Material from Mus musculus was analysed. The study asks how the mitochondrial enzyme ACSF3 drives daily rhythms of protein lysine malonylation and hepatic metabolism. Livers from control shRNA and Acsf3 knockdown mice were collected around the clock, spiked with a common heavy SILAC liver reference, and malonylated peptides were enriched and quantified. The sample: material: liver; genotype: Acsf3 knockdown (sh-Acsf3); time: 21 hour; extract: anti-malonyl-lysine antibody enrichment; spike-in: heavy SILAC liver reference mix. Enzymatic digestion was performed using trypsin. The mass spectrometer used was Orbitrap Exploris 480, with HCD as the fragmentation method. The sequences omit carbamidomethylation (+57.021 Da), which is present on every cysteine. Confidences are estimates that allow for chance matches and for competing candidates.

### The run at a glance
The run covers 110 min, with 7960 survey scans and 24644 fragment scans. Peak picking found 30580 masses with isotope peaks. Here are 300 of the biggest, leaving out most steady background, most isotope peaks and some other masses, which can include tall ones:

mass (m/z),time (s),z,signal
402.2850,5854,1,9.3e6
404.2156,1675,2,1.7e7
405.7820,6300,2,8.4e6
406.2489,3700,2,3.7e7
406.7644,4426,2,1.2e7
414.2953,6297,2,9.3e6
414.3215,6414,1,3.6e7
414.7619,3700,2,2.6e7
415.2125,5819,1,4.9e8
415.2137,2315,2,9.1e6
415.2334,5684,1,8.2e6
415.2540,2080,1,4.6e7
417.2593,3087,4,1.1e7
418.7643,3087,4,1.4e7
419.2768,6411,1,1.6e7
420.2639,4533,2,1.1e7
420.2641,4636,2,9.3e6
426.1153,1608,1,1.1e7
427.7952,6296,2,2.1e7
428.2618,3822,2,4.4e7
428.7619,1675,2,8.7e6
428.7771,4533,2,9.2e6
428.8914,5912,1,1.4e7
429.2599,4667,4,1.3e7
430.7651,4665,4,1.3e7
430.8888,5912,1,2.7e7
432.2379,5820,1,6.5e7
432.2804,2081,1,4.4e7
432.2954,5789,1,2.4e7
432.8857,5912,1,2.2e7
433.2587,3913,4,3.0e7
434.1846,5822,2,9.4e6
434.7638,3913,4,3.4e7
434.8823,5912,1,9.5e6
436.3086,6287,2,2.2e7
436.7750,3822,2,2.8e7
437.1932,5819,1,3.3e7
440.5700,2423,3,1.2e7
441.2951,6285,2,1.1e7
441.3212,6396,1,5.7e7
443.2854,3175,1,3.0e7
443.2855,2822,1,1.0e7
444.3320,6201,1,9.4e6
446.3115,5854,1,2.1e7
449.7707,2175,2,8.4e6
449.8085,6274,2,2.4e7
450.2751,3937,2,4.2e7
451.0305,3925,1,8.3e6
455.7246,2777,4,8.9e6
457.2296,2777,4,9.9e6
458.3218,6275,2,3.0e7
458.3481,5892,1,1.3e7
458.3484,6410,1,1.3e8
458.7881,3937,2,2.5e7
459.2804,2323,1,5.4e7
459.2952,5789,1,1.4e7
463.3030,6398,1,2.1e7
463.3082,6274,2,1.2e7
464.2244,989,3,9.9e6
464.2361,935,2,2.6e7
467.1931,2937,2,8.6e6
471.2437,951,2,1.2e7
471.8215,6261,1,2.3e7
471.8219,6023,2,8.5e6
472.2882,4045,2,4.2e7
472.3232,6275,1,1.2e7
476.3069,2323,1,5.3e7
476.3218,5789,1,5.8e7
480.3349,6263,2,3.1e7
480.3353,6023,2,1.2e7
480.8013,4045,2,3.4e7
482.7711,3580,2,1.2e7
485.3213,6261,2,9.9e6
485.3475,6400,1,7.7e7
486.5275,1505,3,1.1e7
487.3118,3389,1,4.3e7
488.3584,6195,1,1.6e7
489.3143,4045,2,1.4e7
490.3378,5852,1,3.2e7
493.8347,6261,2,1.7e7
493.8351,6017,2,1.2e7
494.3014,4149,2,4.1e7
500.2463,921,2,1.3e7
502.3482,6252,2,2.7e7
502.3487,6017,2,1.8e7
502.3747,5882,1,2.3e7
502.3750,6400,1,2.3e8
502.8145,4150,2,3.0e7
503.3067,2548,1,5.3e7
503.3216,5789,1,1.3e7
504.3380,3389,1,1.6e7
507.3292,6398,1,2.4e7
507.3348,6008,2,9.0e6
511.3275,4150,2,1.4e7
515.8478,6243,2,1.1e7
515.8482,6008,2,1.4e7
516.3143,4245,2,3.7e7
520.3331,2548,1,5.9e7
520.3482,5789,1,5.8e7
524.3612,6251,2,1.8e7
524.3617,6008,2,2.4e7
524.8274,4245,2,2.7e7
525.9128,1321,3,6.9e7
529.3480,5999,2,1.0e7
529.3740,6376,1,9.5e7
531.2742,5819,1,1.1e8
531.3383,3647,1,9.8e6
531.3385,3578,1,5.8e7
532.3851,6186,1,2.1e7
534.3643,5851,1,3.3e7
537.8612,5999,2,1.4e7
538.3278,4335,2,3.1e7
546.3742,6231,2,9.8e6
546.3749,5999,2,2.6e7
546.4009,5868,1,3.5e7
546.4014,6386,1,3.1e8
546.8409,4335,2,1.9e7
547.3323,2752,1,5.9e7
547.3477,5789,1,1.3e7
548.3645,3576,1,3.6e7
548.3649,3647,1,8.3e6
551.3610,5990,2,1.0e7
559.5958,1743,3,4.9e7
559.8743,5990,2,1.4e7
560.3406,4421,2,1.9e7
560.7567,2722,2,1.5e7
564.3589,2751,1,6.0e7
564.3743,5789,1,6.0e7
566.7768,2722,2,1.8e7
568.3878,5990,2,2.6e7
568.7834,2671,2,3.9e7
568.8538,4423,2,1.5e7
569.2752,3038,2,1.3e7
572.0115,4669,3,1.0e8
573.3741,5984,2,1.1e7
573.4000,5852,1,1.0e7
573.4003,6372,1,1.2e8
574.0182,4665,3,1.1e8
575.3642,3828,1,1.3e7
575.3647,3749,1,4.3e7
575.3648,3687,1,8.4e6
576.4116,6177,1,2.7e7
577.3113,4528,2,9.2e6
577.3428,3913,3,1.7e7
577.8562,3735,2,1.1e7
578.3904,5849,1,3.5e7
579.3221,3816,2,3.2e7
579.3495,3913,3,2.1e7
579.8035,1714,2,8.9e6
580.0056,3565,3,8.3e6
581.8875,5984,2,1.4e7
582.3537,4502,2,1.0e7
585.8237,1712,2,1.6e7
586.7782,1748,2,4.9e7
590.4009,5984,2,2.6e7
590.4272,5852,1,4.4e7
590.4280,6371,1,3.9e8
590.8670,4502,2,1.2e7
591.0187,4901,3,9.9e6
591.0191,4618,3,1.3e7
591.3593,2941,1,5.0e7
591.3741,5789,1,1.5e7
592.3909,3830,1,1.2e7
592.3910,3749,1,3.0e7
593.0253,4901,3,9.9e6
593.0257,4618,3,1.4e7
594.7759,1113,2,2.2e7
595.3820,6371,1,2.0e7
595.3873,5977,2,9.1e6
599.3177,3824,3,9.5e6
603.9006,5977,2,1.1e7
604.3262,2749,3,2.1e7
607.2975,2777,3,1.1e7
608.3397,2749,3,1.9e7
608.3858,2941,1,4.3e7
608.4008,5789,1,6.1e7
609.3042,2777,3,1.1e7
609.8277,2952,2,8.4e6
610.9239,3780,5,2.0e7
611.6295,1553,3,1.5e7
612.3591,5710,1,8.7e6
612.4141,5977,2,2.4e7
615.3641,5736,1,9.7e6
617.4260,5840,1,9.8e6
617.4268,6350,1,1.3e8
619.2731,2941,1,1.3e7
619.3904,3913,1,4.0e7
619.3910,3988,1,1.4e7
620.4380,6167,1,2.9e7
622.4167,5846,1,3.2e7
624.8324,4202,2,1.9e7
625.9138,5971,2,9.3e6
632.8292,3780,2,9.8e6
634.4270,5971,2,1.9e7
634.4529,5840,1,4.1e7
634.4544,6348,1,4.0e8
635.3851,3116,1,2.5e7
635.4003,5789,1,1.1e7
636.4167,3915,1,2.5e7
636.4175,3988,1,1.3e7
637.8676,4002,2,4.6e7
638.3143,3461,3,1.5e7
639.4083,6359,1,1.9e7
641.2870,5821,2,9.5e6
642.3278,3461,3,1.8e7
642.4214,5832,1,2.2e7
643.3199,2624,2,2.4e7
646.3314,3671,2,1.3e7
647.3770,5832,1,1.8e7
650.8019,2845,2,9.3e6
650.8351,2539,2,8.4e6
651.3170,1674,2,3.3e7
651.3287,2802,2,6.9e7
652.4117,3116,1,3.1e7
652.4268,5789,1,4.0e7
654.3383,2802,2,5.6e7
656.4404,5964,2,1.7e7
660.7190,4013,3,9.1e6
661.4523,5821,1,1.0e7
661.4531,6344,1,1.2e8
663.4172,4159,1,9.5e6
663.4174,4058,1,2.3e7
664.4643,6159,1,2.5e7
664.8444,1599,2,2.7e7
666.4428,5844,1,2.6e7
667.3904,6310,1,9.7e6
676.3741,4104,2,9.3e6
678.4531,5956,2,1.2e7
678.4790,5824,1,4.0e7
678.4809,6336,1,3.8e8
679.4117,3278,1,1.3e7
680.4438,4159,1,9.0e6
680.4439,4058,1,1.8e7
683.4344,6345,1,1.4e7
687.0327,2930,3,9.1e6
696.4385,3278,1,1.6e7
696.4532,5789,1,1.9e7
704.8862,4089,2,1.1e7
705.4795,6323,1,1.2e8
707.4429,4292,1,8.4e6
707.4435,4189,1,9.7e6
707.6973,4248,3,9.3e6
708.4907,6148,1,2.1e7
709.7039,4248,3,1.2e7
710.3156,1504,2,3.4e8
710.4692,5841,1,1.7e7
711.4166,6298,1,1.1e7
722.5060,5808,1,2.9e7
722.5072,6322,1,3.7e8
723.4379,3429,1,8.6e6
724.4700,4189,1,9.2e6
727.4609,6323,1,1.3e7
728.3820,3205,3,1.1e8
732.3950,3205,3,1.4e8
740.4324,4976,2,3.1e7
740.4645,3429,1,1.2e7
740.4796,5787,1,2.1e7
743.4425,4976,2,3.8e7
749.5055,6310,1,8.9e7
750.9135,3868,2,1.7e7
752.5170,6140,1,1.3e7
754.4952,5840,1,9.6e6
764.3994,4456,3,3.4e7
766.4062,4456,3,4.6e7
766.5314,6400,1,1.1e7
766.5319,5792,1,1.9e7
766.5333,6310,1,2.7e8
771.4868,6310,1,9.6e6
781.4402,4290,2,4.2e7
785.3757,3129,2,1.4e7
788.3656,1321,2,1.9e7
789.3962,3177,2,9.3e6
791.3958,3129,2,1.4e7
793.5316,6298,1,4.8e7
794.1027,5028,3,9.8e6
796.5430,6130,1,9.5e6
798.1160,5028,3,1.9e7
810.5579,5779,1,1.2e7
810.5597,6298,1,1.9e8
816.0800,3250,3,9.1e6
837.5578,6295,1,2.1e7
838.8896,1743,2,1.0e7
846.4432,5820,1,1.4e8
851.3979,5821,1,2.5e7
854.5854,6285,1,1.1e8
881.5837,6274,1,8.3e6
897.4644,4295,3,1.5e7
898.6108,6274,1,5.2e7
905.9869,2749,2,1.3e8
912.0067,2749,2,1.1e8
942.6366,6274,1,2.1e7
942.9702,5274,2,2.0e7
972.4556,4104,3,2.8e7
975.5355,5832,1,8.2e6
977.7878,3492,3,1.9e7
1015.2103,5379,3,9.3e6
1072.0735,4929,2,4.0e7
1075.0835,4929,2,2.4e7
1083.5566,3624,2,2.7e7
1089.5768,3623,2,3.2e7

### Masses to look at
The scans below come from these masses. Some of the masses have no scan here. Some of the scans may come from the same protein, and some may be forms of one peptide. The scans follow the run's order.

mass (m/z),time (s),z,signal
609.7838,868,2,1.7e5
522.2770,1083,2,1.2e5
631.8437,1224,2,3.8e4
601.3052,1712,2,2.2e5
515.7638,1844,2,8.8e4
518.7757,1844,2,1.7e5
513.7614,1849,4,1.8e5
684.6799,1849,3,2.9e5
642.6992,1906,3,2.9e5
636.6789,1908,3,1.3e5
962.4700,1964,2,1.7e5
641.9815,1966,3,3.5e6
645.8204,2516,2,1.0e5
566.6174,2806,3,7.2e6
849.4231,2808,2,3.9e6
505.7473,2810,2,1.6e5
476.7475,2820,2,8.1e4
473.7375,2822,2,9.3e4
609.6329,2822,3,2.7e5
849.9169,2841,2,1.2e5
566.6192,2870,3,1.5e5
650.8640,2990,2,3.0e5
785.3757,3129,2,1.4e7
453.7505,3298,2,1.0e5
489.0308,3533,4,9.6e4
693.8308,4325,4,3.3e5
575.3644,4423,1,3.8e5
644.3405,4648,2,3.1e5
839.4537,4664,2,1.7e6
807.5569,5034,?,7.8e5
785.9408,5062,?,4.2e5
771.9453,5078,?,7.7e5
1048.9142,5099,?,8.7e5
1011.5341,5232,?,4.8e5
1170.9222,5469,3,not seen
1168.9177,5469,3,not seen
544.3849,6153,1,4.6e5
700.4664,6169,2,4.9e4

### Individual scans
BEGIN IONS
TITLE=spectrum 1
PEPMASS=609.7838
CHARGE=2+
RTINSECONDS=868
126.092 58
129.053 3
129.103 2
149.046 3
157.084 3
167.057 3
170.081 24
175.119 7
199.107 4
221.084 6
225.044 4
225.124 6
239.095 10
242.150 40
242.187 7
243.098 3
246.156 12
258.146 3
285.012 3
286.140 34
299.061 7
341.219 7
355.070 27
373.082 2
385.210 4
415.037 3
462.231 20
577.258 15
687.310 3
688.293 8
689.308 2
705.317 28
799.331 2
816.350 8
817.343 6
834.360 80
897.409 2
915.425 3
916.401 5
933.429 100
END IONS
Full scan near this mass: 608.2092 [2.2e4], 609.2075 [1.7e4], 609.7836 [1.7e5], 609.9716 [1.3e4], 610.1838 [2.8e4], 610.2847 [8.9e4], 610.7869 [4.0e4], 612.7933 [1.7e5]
Candidate sequences: {"AK[Malonyl]VEQDSEAR": "firm"}
Protein: Serine beta-lactamase-like protein LACTB, mitochondrial (Lactb, Q9EP89)
Peak identities: y1 = 175.119, y2 = 246.156, a2 = 258.146, b2 = 286.140, b3 = 385.210, y4 = 462.231, y5 = 577.258, y6-H2O = 687.310, y6-NH3 = 688.293, y6 = 705.317, y7-H2O = 816.350, y7 = 834.360, y8-H2O = 915.425, y8-NH3 = 916.401, y8 = 933.429

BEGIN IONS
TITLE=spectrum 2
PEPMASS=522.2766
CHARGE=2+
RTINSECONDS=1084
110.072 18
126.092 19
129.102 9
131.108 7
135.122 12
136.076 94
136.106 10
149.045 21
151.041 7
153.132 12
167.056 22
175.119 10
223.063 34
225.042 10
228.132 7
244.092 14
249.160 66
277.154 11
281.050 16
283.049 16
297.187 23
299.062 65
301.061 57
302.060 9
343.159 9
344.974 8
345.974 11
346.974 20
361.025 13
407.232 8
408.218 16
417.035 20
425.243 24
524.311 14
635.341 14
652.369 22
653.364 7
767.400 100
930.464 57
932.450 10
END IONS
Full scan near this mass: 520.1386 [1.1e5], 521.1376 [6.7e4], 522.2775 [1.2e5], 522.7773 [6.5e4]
Candidate sequences: {"IYDQVQSGK[Label:13C(6)]": "firm"}
Protein: Peroxisomal acyl-coenzyme A oxidase 1 (Acox1, Q9R0H0)
Peak identities: y1-H2O = 135.122, imm. Y = 136.076, y1-NH3 = 136.106, y1 = 153.132, int. QV = 228.132, int. DQ = 244.092, a2 = 249.160, b2 = 277.154, y3 = 297.187, int. DQV = 343.159, y4-H2O = 407.232, y4-NH3 = 408.218, y4 = 425.243, y5 = 524.311, y6-NH3 = 635.341, y6 = 652.369, y7 = 767.400, y8 = 930.464

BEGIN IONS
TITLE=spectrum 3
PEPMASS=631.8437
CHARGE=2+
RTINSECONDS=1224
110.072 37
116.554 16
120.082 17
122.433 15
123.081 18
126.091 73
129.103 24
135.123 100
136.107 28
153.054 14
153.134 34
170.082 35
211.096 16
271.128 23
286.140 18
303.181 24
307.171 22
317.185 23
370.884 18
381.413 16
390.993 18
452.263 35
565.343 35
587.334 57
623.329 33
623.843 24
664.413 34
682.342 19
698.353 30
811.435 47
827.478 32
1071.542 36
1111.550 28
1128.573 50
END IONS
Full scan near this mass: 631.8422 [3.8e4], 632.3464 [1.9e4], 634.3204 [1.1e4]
Candidate sequences: {"K[Label:13C(6)]GDEYVINGQK[Label:13C(6)]": "firm"}
Protein: Medium-chain specific acyl-CoA dehydrogenase, mitochondrial (Acadm, P45952)
Peak identities: y1-H2O = 135.123, y1-NH3 = 136.107, y1 = 153.134, b3 = 307.171, y4 = 452.263, y5 = 565.343, prec-NH3²⁺ = 623.329, y6 = 664.413, b6 = 698.353, b7 = 811.435, y7 = 827.478, y9 = 1071.542, y10-NH3 = 1111.550, y10 = 1128.573

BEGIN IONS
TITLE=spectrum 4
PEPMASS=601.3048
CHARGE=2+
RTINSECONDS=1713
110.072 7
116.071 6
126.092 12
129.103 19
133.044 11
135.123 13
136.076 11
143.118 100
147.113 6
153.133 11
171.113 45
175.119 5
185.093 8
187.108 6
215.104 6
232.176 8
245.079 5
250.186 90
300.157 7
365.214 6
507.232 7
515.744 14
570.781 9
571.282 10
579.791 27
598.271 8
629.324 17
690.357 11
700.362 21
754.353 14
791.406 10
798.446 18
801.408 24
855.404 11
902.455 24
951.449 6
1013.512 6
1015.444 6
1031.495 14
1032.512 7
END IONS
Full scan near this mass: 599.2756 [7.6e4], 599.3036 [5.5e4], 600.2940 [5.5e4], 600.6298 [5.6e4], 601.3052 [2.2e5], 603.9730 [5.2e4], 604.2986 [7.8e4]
Candidate sequences: {"GLETTATYDPK[Label:13C(6)]": "firm"}
Protein: Peroxisomal acyl-coenzyme A oxidase 1 (Acox1, Q9R0H0)
Peak identities: y1-H2O = 135.123, imm. Y = 136.076, a2 = 143.118, y1 = 153.133, b2 = 171.113, y2-H2O = 232.176, y2 = 250.186, b3 = 300.157, y3 = 365.214, y5 = 629.324, y6 = 700.362, y7 = 801.408, y8 = 902.455, y9 = 1031.495

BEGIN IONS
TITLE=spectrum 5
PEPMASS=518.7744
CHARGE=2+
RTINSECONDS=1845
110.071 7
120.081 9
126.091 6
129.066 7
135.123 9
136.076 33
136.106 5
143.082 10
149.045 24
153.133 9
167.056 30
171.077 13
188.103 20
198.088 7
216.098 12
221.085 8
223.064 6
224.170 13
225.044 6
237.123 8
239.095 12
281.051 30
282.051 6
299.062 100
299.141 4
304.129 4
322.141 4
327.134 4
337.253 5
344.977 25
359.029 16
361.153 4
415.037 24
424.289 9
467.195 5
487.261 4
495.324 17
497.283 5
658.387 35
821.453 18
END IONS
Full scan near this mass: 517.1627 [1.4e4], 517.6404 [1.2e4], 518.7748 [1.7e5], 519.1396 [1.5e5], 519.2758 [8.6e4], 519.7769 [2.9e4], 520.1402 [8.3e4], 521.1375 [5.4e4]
Candidate sequences: {"NTYYASIAK[Label:13C(6)]": "firm"}
Protein: Medium-chain specific acyl-CoA dehydrogenase, mitochondrial (Acadm, P45952)
Peak identities: y1-H2O = 135.123, imm. Y = 136.076, y1-NH3 = 136.106, y1 = 153.133, a2 = 188.103, b2-H2O = 198.088, b2 = 216.098, y2 = 224.170, int. YAS-H2O = 304.129, int. YAS = 322.141, y3 = 337.253, b3-H2O = 361.153, y4 = 424.289, y5 = 495.324, y6 = 658.387, y7 = 821.453

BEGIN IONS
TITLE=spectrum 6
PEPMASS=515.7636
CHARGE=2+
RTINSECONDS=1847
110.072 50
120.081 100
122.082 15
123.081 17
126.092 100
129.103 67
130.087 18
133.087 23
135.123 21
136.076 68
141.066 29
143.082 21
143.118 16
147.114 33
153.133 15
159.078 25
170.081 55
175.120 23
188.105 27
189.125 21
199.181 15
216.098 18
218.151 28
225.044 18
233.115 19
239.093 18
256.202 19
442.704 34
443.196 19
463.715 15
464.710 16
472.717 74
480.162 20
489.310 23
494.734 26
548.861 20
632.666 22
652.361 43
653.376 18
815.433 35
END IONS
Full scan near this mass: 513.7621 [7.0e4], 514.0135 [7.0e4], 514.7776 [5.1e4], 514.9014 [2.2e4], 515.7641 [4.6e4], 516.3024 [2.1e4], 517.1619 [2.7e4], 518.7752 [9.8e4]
Relative to scan 5, the neutral mass is about 6.02 Da lighter. Shared peaks include scan 5's b2. Shifted by that mass: that scan's y1 to 147.114, y2 to 218.151, y5 to 489.310, y6 to 652.361, y7 to 815.433.
Candidate sequences: {"NTYYASIAK": "firm"}
Protein: Medium-chain specific acyl-CoA dehydrogenase, mitochondrial (Acadm, P45952)
Peak identities: y1-H2O = 129.103, y1-NH3 = 130.087, imm. Y = 136.076, y1 = 147.114, a2 = 188.105, b2 = 216.098, y2 = 218.151, y5 = 489.310, y6 = 652.361, y7 = 815.433

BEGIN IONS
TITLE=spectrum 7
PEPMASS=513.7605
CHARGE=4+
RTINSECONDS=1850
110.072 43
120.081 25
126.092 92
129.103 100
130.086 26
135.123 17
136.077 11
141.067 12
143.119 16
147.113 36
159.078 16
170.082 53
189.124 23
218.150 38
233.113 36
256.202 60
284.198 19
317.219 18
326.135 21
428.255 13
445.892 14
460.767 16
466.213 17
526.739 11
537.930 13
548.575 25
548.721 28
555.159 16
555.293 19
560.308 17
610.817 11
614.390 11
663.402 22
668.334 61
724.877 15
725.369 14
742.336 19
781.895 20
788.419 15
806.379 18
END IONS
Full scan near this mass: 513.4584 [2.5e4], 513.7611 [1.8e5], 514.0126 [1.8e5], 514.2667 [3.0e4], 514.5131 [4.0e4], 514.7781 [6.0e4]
Candidate sequences: {"K[Malonyl]IIKDGEQHEDLNEVAK": "fair", "KIIK[Malonyl]DGEQHEDLNEVAK": "speculative"}
Protein: Apoptosis-inducing factor 1, mitochondrial (Aifm1, Q9Z0X1)
Peak identities for the first candidate: imm. H = 110.072, y1-H2O = 129.103, y1-NH3 = 130.086, y1 = 147.113, y2 = 218.150, y3 = 317.219, y4-H2O = 428.255, y14³⁺ = 537.930, y5 = 560.308, y13²⁺ = 742.336, y7 = 788.419, y14²⁺ = 806.379

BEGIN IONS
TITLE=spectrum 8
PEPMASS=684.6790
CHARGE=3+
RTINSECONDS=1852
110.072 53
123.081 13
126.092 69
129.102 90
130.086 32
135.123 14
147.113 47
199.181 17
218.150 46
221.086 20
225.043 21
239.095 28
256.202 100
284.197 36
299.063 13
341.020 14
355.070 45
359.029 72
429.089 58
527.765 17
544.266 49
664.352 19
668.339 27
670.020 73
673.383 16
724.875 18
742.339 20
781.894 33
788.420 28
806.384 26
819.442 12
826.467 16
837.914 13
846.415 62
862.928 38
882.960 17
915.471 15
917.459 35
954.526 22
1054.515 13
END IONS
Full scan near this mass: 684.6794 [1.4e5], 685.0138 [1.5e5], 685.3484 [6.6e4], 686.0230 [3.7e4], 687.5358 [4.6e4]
Candidate sequences: {"K[Malonyl]IIKDGEQHEDLNEVAK": "firm"}
Protein: Apoptosis-inducing factor 1, mitochondrial (Aifm1, Q9Z0X1)
Peak identities: imm. H = 110.072, y1-H2O = 129.102, y1-NH3 = 130.086, y1 = 147.113, y2 = 218.150, y9²⁺ = 527.765, y6 = 673.383, y13²⁺ = 742.339, y7 = 788.420, y14²⁺ = 806.384, y15²⁺ = 862.928, y8 = 917.459, y9 = 1054.515

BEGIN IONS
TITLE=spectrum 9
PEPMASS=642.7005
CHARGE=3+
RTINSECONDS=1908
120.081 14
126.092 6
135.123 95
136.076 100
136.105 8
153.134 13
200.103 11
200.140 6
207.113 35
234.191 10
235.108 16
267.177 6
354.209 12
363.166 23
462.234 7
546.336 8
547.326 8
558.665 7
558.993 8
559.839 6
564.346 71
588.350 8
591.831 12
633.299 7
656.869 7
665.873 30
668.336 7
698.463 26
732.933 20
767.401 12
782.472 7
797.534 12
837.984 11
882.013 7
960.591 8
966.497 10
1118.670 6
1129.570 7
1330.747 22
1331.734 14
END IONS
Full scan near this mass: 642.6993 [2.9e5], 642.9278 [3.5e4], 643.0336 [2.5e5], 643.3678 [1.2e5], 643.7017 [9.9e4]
Candidate sequences: {"YAQVK[Label:13C(6)]PDGTYVK[Label:13C(6)]PLSNK[Label:13C(6)]": "firm"}
Protein: Peroxisomal acyl-coenzyme A oxidase 1 (Acox1, Q9R0H0)
Peak identities: y1-H2O = 135.123, imm. Y = 136.076, y1-NH3 = 136.105, y1 = 153.134, int. AQ = 200.103, a2 = 207.113, int. VK[Label:13C(6)] = 234.191, b2 = 235.108, y2 = 267.177, y3 = 354.209, b3 = 363.166, b4 = 462.234, y5-H2O = 546.336, y5-NH3 = 547.326, y10²⁺ = 559.839, y5 = 564.346, y16³⁺ = 588.350, y12-H2O²⁺ = 656.869, y12²⁺ = 665.873, y6 = 698.463, y13²⁺ = 732.933, y14²⁺ = 782.472, y7 = 797.534, y15-NH3²⁺ = 837.984, y16²⁺ = 882.013, y8 = 960.591, b9 = 966.497, y10 = 1118.670, b10 = 1129.570, y12 = 1330.747

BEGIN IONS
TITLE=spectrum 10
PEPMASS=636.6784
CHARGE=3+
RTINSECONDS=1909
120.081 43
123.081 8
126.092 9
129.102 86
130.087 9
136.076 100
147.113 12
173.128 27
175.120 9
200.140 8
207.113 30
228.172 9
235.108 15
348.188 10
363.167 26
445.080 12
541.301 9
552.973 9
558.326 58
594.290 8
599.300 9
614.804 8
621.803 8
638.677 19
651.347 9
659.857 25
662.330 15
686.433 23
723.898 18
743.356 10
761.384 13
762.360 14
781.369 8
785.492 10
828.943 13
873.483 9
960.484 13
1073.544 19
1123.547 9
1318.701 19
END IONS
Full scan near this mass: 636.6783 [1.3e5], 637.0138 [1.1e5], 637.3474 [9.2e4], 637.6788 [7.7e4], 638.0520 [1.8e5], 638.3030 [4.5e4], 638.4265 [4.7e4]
Compared with scan 9, this peptide measures about 18.07 Da lighter. Recurring here: scan 9's b2 and b3. Moved by the same mass, divided by the ion's charge: scan 9's y13²⁺ to 723.898.
Candidate sequences: {"YAQVKPDGTYVKPLSNK": "firm"}
Protein: Peroxisomal acyl-coenzyme A oxidase 1 (Acox1, Q9R0H0)
Peak identities: y1-H2O = 129.102, y1-NH3 = 130.087, imm. Y = 136.076, y1 = 147.113, a2 = 207.113, int. VK = 228.172, b2 = 235.108, y3 = 348.188, b3 = 363.167, y5-NH3 = 541.301, y5 = 558.326, y12-NH3²⁺ = 651.347, y12²⁺ = 659.857, y13²⁺ = 723.898, y7 = 785.492, y15-NH3²⁺ = 828.943, b9 = 960.484, b10 = 1123.547, y12 = 1318.701

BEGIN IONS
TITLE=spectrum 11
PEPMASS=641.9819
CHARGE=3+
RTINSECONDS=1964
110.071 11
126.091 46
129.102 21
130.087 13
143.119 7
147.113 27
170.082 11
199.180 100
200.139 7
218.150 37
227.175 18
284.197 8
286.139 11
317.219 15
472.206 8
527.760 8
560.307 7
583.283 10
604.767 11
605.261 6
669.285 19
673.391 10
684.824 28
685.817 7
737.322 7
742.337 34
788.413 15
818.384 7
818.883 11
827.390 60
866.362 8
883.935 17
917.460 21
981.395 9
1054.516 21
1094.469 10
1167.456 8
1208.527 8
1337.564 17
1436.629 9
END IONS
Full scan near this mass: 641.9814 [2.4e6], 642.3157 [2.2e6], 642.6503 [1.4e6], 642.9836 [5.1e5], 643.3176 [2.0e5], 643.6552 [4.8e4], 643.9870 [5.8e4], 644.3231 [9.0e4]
Relative to scan 8, the neutral mass is about 128.09 Da lighter. Shared peaks include that scan's y1, y2, y6, y7, y8, y9, y9²⁺ and y13²⁺.
Candidate sequences: {"IIK[Malonyl]DGEQHEDLNEVAK": "firm"}
Protein: Apoptosis-inducing factor 1, mitochondrial (Aifm1, Q9Z0X1)
Peak identities: imm. H = 110.071, y1-H2O = 129.102, y1-NH3 = 130.087, y1 = 147.113, a2 = 199.180, y2-H2O = 200.139, y2 = 218.150, b2 = 227.175, y3 = 317.219, int. EDLN = 472.206, y9²⁺ = 527.760, y5 = 560.307, y10-NH3²⁺ = 583.283, y6 = 673.391, y12²⁺ = 684.824, y13²⁺ = 742.337, y7 = 788.413, y8 = 917.460, y9 = 1054.516

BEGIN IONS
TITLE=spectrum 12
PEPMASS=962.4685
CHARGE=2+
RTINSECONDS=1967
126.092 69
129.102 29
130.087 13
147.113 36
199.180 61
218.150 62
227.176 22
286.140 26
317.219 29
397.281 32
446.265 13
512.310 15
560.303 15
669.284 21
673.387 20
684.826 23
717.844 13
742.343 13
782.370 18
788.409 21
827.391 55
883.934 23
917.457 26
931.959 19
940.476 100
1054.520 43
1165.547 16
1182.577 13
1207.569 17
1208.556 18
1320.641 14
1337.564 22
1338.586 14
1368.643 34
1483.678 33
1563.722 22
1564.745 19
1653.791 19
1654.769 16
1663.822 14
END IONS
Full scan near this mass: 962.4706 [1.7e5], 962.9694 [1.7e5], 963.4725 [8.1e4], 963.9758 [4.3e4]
The same neutral mass as scan 11, at another charge and at about the same time. Recurring here: scan 11's y3, y5, y6, y7, y8, y9, y12²⁺ and y13²⁺.
Candidate sequences: {"IIK[Malonyl]DGEQHEDLNEVAK": "firm"}
Protein: Apoptosis-inducing factor 1, mitochondrial (Aifm1, Q9Z0X1)
Peak identities: y1-H2O = 129.102, y1-NH3 = 130.087, y1 = 147.113, a2 = 199.180, y2 = 218.150, b2 = 227.176, y3 = 317.219, y4 = 446.265, y5 = 560.303, y6 = 673.387, y12²⁺ = 684.826, y13²⁺ = 742.343, y7 = 788.409, y8 = 917.457, y9 = 1054.520, y10-NH3 = 1165.547, y10 = 1182.577, y12 = 1368.643, y13 = 1483.678

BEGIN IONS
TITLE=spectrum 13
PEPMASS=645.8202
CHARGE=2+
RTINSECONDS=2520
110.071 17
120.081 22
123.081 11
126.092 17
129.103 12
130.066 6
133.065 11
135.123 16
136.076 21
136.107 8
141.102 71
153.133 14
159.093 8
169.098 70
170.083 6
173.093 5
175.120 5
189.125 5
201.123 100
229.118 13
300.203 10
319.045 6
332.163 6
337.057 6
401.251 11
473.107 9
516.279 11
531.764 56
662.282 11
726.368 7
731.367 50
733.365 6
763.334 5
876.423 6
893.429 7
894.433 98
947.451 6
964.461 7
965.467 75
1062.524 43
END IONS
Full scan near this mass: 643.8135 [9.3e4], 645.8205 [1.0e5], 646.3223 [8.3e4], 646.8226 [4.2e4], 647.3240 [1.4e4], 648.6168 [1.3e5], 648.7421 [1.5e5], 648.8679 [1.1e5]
Candidate sequences: {"DIPAYSQDTFK[Label:13C(6)]": "firm"}
Protein: Dolichyl-diphosphooligosaccharide--protein glycosyltransferase subunit 1 (Rpn1, Q91YQ5)
Peak identities: imm. F = 120.081, y1-H2O = 135.123, imm. Y = 136.076, y1-NH3 = 136.107, int. PA-CO = 141.102, y1 = 153.133, int. PA = 169.098, a2 = 201.123, b2 = 229.118, y2 = 300.203, int. PAY = 332.163, y3 = 401.251, y4 = 516.279, y9²⁺ = 531.764, int. PAYSQD = 662.282, y6 = 731.367, y7-H2O = 876.423, y7 = 894.433, y8-H2O = 947.451, y8 = 965.467, y9 = 1062.524

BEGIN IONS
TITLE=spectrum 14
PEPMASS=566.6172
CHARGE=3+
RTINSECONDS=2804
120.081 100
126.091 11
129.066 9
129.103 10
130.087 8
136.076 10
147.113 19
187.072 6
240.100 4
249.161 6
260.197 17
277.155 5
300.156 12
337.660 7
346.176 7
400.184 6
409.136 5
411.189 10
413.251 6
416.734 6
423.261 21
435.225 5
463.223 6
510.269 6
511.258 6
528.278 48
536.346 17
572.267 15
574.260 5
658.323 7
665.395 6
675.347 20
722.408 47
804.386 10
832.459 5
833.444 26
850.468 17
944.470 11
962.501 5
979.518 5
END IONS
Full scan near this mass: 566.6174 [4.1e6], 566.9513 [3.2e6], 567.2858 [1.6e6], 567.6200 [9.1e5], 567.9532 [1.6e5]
Candidate sequences: {"K[Malonyl]KNDFEQGELYLK": "tentative", "KK[Malonyl]NDFEQGELYLK": "speculative"}
Protein: Serine beta-lactamase-like protein LACTB, mitochondrial (Lactb, Q9EP89)
Peak identities for the first candidate: imm. F = 120.081, y1-H2O = 129.103, y1-NH3 = 130.087, imm. Y = 136.076, y1 = 147.113, int. GE = 187.072, int. LY-CO = 249.161, y2 = 260.197, int. LY = 277.155, int. GEL = 300.156, y7-H2O²⁺ = 416.734, y3 = 423.261, int. GELY = 463.223, y4 = 536.346, b4 = 572.267, y5 = 665.395, y6 = 722.408, y7-H2O = 832.459, y7-NH3 = 833.444, y7 = 850.468, y8 = 979.518

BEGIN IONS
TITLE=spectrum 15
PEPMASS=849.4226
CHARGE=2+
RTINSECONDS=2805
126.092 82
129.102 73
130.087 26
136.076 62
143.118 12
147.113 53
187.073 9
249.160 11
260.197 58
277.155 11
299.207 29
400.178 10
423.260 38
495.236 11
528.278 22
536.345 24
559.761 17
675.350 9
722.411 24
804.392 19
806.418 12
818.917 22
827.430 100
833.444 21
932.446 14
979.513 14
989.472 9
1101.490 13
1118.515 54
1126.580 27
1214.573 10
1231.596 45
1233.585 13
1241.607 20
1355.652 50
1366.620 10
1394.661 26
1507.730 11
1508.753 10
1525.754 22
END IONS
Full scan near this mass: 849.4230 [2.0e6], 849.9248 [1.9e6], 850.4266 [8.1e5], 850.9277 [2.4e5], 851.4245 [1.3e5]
Candidate sequences: {"KK[Malonyl]NDFEQGELYLK": "tentative", "K[Malonyl]KNDFEQGELYLK": "tentative"}
Protein: Serine beta-lactamase-like protein LACTB, mitochondrial (Lactb, Q9EP89)
Peak identities for the first candidate: y1-H2O = 129.102, y1-NH3 = 130.087, imm. Y = 136.076, y1 = 147.113, y2 = 260.197, y3 = 423.260, y4 = 536.345, y6 = 722.411, y7-NH3 = 833.444, y8 = 979.513, y9 = 1126.580, y10 = 1241.607, y11 = 1355.652

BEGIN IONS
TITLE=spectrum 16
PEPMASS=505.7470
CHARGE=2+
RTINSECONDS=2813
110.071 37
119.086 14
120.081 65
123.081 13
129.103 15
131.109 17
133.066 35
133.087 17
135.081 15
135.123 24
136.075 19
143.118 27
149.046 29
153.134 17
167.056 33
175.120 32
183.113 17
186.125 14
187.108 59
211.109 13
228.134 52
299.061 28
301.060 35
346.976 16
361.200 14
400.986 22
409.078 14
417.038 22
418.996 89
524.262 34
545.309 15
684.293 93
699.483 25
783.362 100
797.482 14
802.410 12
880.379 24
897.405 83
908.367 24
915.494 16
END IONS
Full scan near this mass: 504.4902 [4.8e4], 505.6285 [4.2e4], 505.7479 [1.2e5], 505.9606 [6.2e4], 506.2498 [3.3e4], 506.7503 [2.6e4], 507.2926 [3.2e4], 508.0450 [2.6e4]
Candidate sequences: {"INVCYWR": "firm"}
Protein: Peroxisomal sarcosine oxidase (Pipox, Q9D826)
Peak identities: imm. Y = 136.075, y1 = 175.120, b2-NH3 = 211.109, b2 = 228.134, y2 = 361.200, y3 = 524.262, y4 = 684.293, y5 = 783.362, y6-NH3 = 880.379, y6 = 897.405

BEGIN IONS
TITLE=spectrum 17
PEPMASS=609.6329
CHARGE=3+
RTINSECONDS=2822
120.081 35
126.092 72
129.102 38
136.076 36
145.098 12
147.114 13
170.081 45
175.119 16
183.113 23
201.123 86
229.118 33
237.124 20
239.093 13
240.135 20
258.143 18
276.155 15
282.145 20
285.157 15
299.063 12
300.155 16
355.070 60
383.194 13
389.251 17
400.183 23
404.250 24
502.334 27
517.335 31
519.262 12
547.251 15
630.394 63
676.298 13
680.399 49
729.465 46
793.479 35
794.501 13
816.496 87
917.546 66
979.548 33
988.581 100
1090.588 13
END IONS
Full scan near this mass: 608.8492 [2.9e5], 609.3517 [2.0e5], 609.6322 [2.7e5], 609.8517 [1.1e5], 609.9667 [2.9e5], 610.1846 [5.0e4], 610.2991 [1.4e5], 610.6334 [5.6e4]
Candidate sequences: {"K[Malonyl]NDFEQGELYLKEK": "firm"}
Protein: Serine beta-lactamase-like protein LACTB, mitochondrial (Lactb, Q9EP89)
Peak identities: imm. F = 120.081, y1-H2O = 129.102, imm. Y = 136.076, y1 = 147.114, y2-H2O = 258.143, y2 = 276.155, y3 = 404.250, y4 = 517.335, y5 = 680.399, y6 = 793.479, y8 = 979.548, y9-NH3 = 1090.588
Likely also present: EVATSVQLTLR, charge 2, m/z 608.85; its peaks: y1 = 175.119, b2 = 229.118, b3 = 300.155, y3 = 389.251, y4 = 502.334, y5 = 630.394, y6 = 729.465, y7 = 816.496, y8 = 917.546, y9 = 988.581

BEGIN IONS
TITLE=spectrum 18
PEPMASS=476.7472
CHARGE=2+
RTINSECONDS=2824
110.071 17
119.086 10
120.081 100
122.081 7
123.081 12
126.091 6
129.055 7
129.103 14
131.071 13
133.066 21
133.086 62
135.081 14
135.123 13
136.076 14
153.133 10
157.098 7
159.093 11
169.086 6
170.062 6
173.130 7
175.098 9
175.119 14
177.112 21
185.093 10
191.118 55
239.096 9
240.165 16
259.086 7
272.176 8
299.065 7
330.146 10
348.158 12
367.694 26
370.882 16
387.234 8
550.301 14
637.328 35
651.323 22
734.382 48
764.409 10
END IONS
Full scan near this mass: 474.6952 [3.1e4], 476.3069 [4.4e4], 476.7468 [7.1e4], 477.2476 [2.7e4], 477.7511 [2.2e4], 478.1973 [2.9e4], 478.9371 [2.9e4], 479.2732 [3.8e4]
Candidate sequences: {"AFPSYFSK[Label:13C(6)]": "firm"}
Protein: Cytochrome b-c1 complex subunit 8 (Uqcrq, Q9CQ69)
Peak identities: imm. F = 120.081, y1-H2O = 135.123, imm. Y = 136.076, y1 = 153.133, int. PS-CO = 157.098, int. PS = 185.093, a2 = 191.118, y2 = 240.165, int. PSY-H2O = 330.146, int. PSY = 348.158, y6²⁺ = 367.694, y3 = 387.234, y4 = 550.301, y5 = 637.328, y6 = 734.382

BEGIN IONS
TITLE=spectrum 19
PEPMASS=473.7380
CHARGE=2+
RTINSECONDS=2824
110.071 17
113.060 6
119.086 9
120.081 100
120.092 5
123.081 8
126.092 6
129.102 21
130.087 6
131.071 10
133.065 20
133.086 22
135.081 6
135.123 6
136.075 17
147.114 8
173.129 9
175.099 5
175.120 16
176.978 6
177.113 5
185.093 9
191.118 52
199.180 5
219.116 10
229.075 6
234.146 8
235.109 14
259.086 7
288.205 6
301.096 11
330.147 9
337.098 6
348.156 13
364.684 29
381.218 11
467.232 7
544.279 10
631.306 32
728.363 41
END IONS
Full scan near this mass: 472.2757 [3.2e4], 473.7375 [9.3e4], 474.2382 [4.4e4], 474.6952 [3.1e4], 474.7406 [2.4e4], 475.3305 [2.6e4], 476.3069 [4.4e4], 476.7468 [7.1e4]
Compared with scan 18, the neutral mass is about 6.02 Da lighter. Shifted by that mass: that scan's y1 to 147.114, y2 to 234.146, y3 to 381.218, y4 to 544.279, y5 to 631.306.
Candidate sequences: {"AFPSYFSK": "firm"}
Protein: Cytochrome b-c1 complex subunit 8 (Uqcrq, Q9CQ69)
Peak identities: imm. F = 120.081, y1-H2O = 129.102, y1-NH3 = 130.087, imm. Y = 136.075, y1 = 147.114, int. PS = 185.093, a2 = 191.118, b2 = 219.116, y2 = 234.146, int. FS = 235.109, int. PSY-H2O = 330.147, int. PSY = 348.156, y6²⁺ = 364.684, y3 = 381.218, y4 = 544.279, y5 = 631.306, y6 = 728.363

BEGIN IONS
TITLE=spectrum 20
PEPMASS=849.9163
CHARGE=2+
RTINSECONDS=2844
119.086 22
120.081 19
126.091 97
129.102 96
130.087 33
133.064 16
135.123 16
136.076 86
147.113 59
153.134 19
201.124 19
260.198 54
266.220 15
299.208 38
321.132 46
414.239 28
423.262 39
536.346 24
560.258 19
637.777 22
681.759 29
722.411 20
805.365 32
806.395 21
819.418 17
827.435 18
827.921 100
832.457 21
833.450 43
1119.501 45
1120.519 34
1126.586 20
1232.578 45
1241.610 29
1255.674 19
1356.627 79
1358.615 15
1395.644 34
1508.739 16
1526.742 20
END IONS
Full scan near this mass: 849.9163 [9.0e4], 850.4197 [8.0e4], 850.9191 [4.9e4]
Candidate sequences: {"KK[Malonyl]N[Deamidated]DFEQGELYLK": "tentative"}
Protein: Serine beta-lactamase-like protein LACTB, mitochondrial (Lactb, Q9EP89), if the peptide is right
Peak identities: imm. F = 120.081, y1-H2O = 129.102, y1-NH3 = 130.087, imm. Y = 136.076, y1 = 147.113, y2 = 260.198, y3 = 423.262, y4 = 536.346, y6 = 722.411, y7-H2O = 832.457, y7-NH3 = 833.450, y9 = 1126.586, y10 = 1241.610, y11 = 1356.627

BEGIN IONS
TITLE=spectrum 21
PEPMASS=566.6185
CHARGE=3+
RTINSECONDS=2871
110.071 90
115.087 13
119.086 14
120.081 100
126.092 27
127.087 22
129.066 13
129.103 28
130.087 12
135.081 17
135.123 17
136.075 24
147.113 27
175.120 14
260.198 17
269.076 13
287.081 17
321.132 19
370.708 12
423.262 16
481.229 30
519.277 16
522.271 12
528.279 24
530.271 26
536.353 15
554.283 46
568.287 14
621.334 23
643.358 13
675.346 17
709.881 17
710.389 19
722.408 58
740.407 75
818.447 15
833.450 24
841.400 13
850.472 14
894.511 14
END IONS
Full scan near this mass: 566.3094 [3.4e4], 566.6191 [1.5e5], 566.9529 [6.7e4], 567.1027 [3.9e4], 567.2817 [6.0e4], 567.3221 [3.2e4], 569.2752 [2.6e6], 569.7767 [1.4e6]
Candidate sequences: {"K[Malonyl]KNDFEQGELYLK": "tentative", "KK[Malonyl]NDFEQGELYLK": "speculative"}
Protein: Serine beta-lactamase-like protein LACTB, mitochondrial (Lactb, Q9EP89)
Peak identities for the first candidate: imm. F = 120.081, y1-H2O = 129.103, y1-NH3 = 130.087, imm. Y = 136.075, y1 = 147.113, y2 = 260.198, y3 = 423.262, y4 = 536.353, y6 = 722.408, y7-NH3 = 833.450, y7 = 850.472

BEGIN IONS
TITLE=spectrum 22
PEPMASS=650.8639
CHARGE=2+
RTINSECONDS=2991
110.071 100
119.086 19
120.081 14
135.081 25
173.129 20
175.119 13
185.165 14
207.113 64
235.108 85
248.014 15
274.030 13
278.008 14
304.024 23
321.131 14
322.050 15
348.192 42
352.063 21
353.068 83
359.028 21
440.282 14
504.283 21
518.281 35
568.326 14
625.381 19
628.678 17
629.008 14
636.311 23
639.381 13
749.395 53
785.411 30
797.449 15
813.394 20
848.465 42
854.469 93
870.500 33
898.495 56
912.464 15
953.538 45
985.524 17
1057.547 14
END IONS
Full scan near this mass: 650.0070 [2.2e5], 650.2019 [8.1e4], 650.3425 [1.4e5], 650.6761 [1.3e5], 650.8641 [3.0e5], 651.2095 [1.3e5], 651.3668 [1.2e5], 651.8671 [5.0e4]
Candidate sequences: {"SFLVGSAAQSLSK[Label:13C(6)]": "firm"}
Protein: Peroxisomal acyl-coenzyme A oxidase 1 (Acox1, Q9R0H0)
Peak identities: imm. F = 120.081, a2 = 207.113, b2 = 235.108, b3 = 348.192, y4 = 440.282, b5 = 504.283, y6 = 639.381, y8 = 797.449, y9 = 854.469, y10 = 953.538

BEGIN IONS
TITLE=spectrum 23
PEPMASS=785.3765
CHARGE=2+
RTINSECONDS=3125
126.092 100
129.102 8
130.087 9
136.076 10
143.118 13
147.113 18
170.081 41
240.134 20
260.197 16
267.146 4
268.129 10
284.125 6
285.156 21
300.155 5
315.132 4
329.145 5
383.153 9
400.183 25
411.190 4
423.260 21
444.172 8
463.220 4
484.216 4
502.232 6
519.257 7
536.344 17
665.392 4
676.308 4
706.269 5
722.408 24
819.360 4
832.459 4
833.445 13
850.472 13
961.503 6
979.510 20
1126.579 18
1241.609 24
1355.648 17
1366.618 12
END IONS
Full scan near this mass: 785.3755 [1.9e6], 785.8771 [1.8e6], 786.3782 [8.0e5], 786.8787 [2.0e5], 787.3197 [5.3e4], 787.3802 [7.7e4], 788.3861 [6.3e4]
Relative to scan 17, the neutral mass is about 257.14 Da lighter. Shared peaks include scan 17's y1. Shifted by that mass: that scan's y4 to 260.197 (y2 here), y5 to 423.260 (y3 here), y6 to 536.344 (y4 here), y8 to 722.408 (y6 here).
Candidate sequences: {"K[Malonyl]NDFEQGELYLK": "firm"}
Protein: Serine beta-lactamase-like protein LACTB, mitochondrial (Lactb, Q9EP89)
Peak identities: y1-H2O = 129.102, y1-NH3 = 130.087, imm. Y = 136.076, y1 = 147.113, y2 = 260.197, int. GEL = 300.155, int. EQG = 315.132, b2 = 329.145, y3 = 423.260, b3 = 444.172, int. GELY = 463.220, y4 = 536.344, y5 = 665.392, y6 = 722.408, y7-H2O = 832.459, y7-NH3 = 833.445, y7 = 850.472, y8-H2O = 961.503, y8 = 979.510, y9 = 1126.579, y10 = 1241.609, y11 = 1355.648

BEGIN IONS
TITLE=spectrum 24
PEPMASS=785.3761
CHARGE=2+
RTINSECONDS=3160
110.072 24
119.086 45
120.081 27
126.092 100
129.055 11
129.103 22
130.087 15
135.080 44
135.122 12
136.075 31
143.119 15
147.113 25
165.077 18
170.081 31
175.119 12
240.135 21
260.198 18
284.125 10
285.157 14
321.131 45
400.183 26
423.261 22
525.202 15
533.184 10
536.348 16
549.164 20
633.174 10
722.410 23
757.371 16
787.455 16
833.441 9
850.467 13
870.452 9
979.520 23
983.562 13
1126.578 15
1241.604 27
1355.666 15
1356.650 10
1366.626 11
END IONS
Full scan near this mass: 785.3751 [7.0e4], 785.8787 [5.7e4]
Same precursor as scan 23. Shared peaks include that scan's y3, y4, y6, y7, y8, y9, y10 and y11.
Candidate sequences: {"K[Malonyl]NDFEQGELYLK": "firm"}
Protein: Serine beta-lactamase-like protein LACTB, mitochondrial (Lactb, Q9EP89)
Peak identities: imm. F = 120.081, y1-H2O = 129.103, y1-NH3 = 130.087, imm. Y = 136.075, y1 = 147.113, y2 = 260.198, y3 = 423.261, y4 = 536.348, y6 = 722.410, y7-NH3 = 833.441, y7 = 850.467, y8 = 979.520, y9 = 1126.578, y10 = 1241.604, y11 = 1355.666

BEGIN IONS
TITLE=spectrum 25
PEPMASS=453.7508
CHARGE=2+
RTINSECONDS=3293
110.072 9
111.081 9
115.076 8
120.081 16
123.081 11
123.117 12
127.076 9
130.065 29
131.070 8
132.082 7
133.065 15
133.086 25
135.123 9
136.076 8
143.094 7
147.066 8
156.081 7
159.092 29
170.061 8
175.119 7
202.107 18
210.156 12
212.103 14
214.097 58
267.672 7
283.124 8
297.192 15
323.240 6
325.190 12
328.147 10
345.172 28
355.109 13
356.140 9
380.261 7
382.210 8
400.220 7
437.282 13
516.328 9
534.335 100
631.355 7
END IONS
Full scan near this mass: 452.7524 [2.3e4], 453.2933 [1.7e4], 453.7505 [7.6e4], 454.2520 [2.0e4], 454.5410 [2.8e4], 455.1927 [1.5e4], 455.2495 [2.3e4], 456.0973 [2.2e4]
Candidate sequences: {"WWPGGLGK[Label:13C(6)]": "firm"}
Protein: Peroxisomal acyl-coenzyme A oxidase 1 (Acox1, Q9R0H0)
Peak identities: y1-H2O = 135.123, imm. W = 159.092, y2 = 210.156, int. PGG = 212.103, y6²⁺ = 267.672, y3 = 323.240, int. PGGL = 325.190, a2 = 345.172, y4 = 380.261, int. PGGLG = 382.210, y5 = 437.282, y6 = 534.335

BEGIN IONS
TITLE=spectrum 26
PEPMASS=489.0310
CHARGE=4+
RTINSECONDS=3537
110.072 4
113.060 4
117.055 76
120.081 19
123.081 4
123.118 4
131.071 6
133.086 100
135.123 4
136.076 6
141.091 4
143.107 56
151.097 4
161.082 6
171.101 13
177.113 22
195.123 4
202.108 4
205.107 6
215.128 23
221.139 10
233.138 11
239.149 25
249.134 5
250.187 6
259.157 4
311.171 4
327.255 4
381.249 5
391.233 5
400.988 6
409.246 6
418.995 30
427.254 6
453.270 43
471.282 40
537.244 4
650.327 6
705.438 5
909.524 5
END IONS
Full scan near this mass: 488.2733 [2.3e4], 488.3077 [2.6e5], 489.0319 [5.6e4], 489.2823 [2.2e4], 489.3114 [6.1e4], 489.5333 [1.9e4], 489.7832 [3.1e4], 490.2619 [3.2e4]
Candidate sequences: {"LNDGHLIPALGFGTYK[Label:13C(6)]PK[Label:13C(6)]": "tentative"}
Protein: Aldo-keto reductase family 1 member C13 (Akr1c13, Q8VC28), if the peptide is right
Peak identities: imm. H = 110.072, imm. F = 120.081, y1-H2O = 135.123, imm. Y = 136.076, y2 = 250.187, b5 = 537.244, b6 = 650.327, y6 = 705.438, y8 = 909.524

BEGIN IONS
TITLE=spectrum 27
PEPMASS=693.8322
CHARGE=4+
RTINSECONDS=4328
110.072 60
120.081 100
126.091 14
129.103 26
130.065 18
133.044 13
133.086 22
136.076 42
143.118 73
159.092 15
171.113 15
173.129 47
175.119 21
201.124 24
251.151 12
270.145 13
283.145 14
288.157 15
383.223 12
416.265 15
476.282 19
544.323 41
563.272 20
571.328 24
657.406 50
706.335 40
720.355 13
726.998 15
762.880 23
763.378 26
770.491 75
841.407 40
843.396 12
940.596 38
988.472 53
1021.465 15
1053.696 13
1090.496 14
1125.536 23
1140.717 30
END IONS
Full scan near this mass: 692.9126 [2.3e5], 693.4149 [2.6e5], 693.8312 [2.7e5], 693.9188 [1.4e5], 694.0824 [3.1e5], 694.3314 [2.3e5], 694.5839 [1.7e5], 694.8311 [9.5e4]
Candidate sequences: {"GLFYIHGGGWCLGSAAHFSYDTLSR": "good"}
Protein: Arylacetamide deacetylase (Aadac, Q99PG0)
Peak identities: imm. H = 110.072, imm. F = 120.081, imm. C(cam) = 133.044, imm. Y = 136.076, a2 = 143.118, imm. W = 159.092, b2 = 171.113, int. LS-CO = 173.129, y1 = 175.119, int. LS = 201.124, int. IH = 251.151, y4 = 476.282, y9²⁺ = 563.272, y13²⁺ = 706.335, y20³⁺ = 726.998, y14²⁺ = 762.880, y14²⁺ iso1 = 763.378, y7 = 841.407, y8 = 988.472, y19²⁺ = 1021.465, y9 = 1125.536

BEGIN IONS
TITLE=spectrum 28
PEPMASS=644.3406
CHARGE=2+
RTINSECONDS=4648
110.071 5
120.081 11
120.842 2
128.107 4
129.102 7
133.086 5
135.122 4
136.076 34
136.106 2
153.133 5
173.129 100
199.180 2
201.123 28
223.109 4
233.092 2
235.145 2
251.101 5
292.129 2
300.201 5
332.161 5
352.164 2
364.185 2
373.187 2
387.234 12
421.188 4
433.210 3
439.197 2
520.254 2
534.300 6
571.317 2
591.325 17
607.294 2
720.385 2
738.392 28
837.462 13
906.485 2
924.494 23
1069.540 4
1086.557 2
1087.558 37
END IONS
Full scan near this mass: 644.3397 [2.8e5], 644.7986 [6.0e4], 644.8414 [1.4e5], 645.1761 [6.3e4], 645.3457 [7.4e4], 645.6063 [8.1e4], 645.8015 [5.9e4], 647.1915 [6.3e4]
Candidate sequences: {"TVYSVFGFSFK[Label:13C(6)]": "firm"}
Protein: Threonine--tRNA ligase 1, cytoplasmic (Tars1, Q9D0R2)
Peak identities: imm. F = 120.081, y1-H2O = 135.122, imm. Y = 136.076, y1-NH3 = 136.106, y1 = 153.133, a2 = 173.129, b2 = 201.123, int. YS-CO = 223.109, int. YS-H2O = 233.092, int. YS = 251.101, int. GFS = 292.129, y2 = 300.201, int. FGF = 352.164, b3 = 364.185, y3 = 387.234, b4-H2O = 433.210, int. FGFS = 439.197, y4 = 534.300, y5 = 591.325, y6-H2O = 720.385, y6 = 738.392, y7 = 837.462, y8-H2O = 906.485, y8 = 924.494, y9-H2O = 1069.540, y9 = 1087.558

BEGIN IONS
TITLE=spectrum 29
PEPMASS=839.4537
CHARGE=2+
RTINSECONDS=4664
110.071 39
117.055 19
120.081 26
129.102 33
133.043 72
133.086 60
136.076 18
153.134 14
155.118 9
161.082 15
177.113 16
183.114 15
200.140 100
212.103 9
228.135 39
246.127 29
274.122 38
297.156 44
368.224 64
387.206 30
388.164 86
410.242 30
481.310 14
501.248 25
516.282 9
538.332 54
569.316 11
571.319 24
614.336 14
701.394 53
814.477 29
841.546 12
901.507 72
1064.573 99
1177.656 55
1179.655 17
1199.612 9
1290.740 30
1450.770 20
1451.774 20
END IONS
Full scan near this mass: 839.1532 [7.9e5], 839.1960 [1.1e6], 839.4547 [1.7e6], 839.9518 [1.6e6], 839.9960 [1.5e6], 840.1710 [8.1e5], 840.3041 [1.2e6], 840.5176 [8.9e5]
Candidate sequences: {"NLCLLYSLYGISQK[Label:13C(6)]": "firm"}
Protein: Peroxisomal acyl-coenzyme A oxidase 1 (Acox1, Q9R0H0)
Peak identities: imm. C(cam) = 133.043, imm. Y = 136.076, y1 = 153.134, a2 = 200.140, b2 = 228.135, int. LC-CO = 246.127, int. LC = 274.122, y3 = 368.224, int. LCL = 387.206, b3 = 388.164, y4 = 481.310, b4 = 501.248, y5 = 538.332, b5 = 614.336, y6 = 701.394, y7 = 814.477, y8 = 901.507, y9 = 1064.573, y10 = 1177.656, y11 = 1290.740, y12 = 1450.770, y12 iso1 = 1451.774

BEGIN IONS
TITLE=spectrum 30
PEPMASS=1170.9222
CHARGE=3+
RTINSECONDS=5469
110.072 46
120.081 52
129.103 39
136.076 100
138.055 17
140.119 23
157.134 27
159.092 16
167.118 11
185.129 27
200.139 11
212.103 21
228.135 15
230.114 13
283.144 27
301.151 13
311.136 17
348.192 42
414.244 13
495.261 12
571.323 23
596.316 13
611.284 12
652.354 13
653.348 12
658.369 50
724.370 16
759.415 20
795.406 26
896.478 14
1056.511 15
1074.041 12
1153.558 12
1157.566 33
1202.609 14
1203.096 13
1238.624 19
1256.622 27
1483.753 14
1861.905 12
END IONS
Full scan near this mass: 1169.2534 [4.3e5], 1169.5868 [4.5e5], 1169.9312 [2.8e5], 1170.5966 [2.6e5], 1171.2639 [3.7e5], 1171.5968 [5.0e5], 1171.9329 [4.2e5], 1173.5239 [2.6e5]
Candidate sequences: {"AIYFTQALQAGTVWVNTYNIVTCHTPFGGFK[Label:13C(6)]": "firm"}
Protein: Aldehyde dehydrogenase X, mitochondrial (Aldh1b1, Q9CZS1)
Peak identities: imm. H = 110.072, imm. F = 120.081, imm. Y = 136.076, a2 = 157.134, imm. W = 159.092, b2-H2O = 167.118, b2 = 185.129, int. NI-CO = 200.139, int. TQ-H2O = 212.103, int. NI = 228.135, int. TQ = 230.114, int. TQA-H2O = 283.144, int. TQA = 301.151, b3 = 348.192, y4 = 414.244, b4 = 495.261, b5 = 596.316, y6 = 658.369, b6 = 724.370, y7 = 759.415, b7 = 795.406, y8 = 896.478, y9 = 1056.511, y18²⁺ = 1074.041, y10 = 1157.566, y21²⁺ = 1202.609, y11-H2O = 1238.624, y11 = 1256.622, y13 = 1483.753, y16 = 1861.905

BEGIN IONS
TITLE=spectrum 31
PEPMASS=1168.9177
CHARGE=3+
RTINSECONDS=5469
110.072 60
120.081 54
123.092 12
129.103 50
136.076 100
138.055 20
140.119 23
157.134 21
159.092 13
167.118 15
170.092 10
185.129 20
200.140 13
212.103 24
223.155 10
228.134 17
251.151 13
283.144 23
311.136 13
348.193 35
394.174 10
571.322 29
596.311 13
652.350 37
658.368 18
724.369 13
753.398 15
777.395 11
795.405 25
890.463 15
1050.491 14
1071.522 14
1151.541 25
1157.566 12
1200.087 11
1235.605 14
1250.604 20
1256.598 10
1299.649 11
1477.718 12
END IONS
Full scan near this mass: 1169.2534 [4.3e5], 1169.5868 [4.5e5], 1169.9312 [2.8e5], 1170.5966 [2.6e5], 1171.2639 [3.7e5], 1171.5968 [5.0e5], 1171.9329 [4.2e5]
Relative to scan 30, this peptide measures about 6.01 Da lighter. Shared peaks include that scan's b2, b3, b5, b6 and b7. Shifted by that mass: scan 30's y6 to 652.350, y7 to 753.398, y8 to 890.463, y9 to 1050.491, y10 to 1151.541.
Candidate sequences: {"AIYFTQALQAGTVWVNTYNIVTCHTPFGGFK": "good"}
Protein: Aldehyde dehydrogenase X, mitochondrial (Aldh1b1, Q9CZS1)
Peak identities: imm. H = 110.072, imm. F = 120.081, y1-H2O = 129.103, imm. Y = 136.076, a2 = 157.134, imm. W = 159.092, b2-H2O = 167.118, b2 = 185.129, int. NI-CO = 200.140, int. NI = 228.134, b3 = 348.193, b5 = 596.311, y6 = 652.350, b6 = 724.369, y7 = 753.398, b7-H2O = 777.395, b7 = 795.405, y8 = 890.463, y9 = 1050.491, y10 = 1151.541, y11 = 1250.604, y13 = 1477.718

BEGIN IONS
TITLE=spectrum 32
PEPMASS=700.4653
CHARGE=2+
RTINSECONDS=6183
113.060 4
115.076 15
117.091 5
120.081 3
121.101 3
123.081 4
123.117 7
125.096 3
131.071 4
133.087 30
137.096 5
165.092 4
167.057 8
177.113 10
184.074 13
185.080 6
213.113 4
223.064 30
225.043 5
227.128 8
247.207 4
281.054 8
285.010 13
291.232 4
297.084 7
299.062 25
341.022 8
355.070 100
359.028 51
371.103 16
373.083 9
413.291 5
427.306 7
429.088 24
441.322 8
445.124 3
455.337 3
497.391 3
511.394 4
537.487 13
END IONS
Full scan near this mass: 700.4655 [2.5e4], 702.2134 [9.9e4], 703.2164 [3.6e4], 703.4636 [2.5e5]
Candidate sequences: unknown

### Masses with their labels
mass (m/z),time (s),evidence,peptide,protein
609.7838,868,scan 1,AK[Malonyl]VEQDSEAR,Lactb
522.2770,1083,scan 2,IYDQVQSGK[Label:13C(6)],Acox1
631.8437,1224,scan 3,K[Label:13C(6)]GDEYVINGQK[Label:13C(6)],Acadm
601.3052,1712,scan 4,GLETTATYDPK[Label:13C(6)],Acox1
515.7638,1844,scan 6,NTYYASIAK,Acadm
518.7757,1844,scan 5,NTYYASIAK[Label:13C(6)],Acadm
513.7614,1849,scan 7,K[Malonyl]IIKDGEQHEDLNEVAK (site uncertain),Aifm1
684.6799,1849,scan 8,K[Malonyl]IIKDGEQHEDLNEVAK,Aifm1
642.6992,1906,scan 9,YAQVK[Label:13C(6)]PDGTYVK[Label:13C(6)]PLSNK[Label:13C(6)],Acox1
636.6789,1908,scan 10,YAQVKPDGTYVKPLSNK,Acox1
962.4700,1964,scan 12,IIK[Malonyl]DGEQHEDLNEVAK,Aifm1
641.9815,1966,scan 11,IIK[Malonyl]DGEQHEDLNEVAK,Aifm1
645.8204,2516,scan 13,DIPAYSQDTFK[Label:13C(6)],Rpn1
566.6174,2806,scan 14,K[Malonyl]KNDFEQGELYLK (site uncertain),Lactb
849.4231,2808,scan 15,KK[Malonyl]NDFEQGELYLK (site uncertain),Lactb
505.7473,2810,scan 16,INVCYWR,Pipox
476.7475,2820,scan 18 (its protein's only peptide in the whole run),AFPSYFSK[Label:13C(6)],Uqcrq (rests on one peptide)
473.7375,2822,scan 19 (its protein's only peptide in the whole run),AFPSYFSK,Uqcrq (rests on one peptide)
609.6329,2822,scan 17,K[Malonyl]NDFEQGELYLKEK,Lactb
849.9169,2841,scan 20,KK[Malonyl]N[Deamidated]DFEQGELYLK (only a guess),"Lactb, if the peptide is right"
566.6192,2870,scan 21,K[Malonyl]KNDFEQGELYLK (site uncertain),Lactb
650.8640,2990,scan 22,SFLVGSAAQSLSK[Label:13C(6)],Acox1
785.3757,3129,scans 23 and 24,K[Malonyl]NDFEQGELYLK,Lactb
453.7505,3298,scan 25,WWPGGLGK[Label:13C(6)],Acox1
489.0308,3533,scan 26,LNDGHLIPALGFGTYK[Label:13C(6)]PK[Label:13C(6)] (only a guess),"Akr1c13, if the peptide is right"
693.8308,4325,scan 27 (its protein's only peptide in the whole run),GLFYIHGGGWCLGSAAHFSYDTLSR,Aadac (rests on one peptide)
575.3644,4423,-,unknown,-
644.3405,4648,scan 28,TVYSVFGFSFK[Label:13C(6)],Tars1
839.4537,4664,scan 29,NLCLLYSLYGISQK[Label:13C(6)],Acox1
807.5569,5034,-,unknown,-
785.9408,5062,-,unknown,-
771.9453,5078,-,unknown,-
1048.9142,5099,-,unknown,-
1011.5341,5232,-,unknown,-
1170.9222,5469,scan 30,AIYFTQALQAGTVWVNTYNIVTCHTPFGGFK[Label:13C(6)],Aldh1b1
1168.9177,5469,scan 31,AIYFTQALQAGTVWVNTYNIVTCHTPFGGFK,Aldh1b1
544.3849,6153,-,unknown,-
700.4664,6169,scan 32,unknown,-

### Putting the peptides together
- Scans 1, 14, 15, 17, 21, 23 and 24: 4 peptides of Serine beta-lactamase-like protein LACTB, mitochondrial (Lactb, Q9EP89). These scans cover residues 269-278 and 287-301 of its 551 residues. Scan 20 may belong here too.
- Scans 2, 4, 9, 10, 22, 25 and 29: 6 peptides of Peroxisomal acyl-coenzyme A oxidase 1 (Acox1, Q9R0H0). These scans cover residues 149-159, 175-182, 256-272, 283-295, 438-446 and 557-570 of its 661 residues.
- Scans 3, 5 and 6: 2 peptides of Medium-chain specific acyl-CoA dehydrogenase, mitochondrial (Acadm, P45952). These scans cover residues 179-189 and 350-358 of its 421 residues.
- Scans 7, 8, 11 and 12: 2 peptides of Apoptosis-inducing factor 1, mitochondrial (Aifm1, Q9Z0X1). These scans cover residues 589-605 of its 612 residues.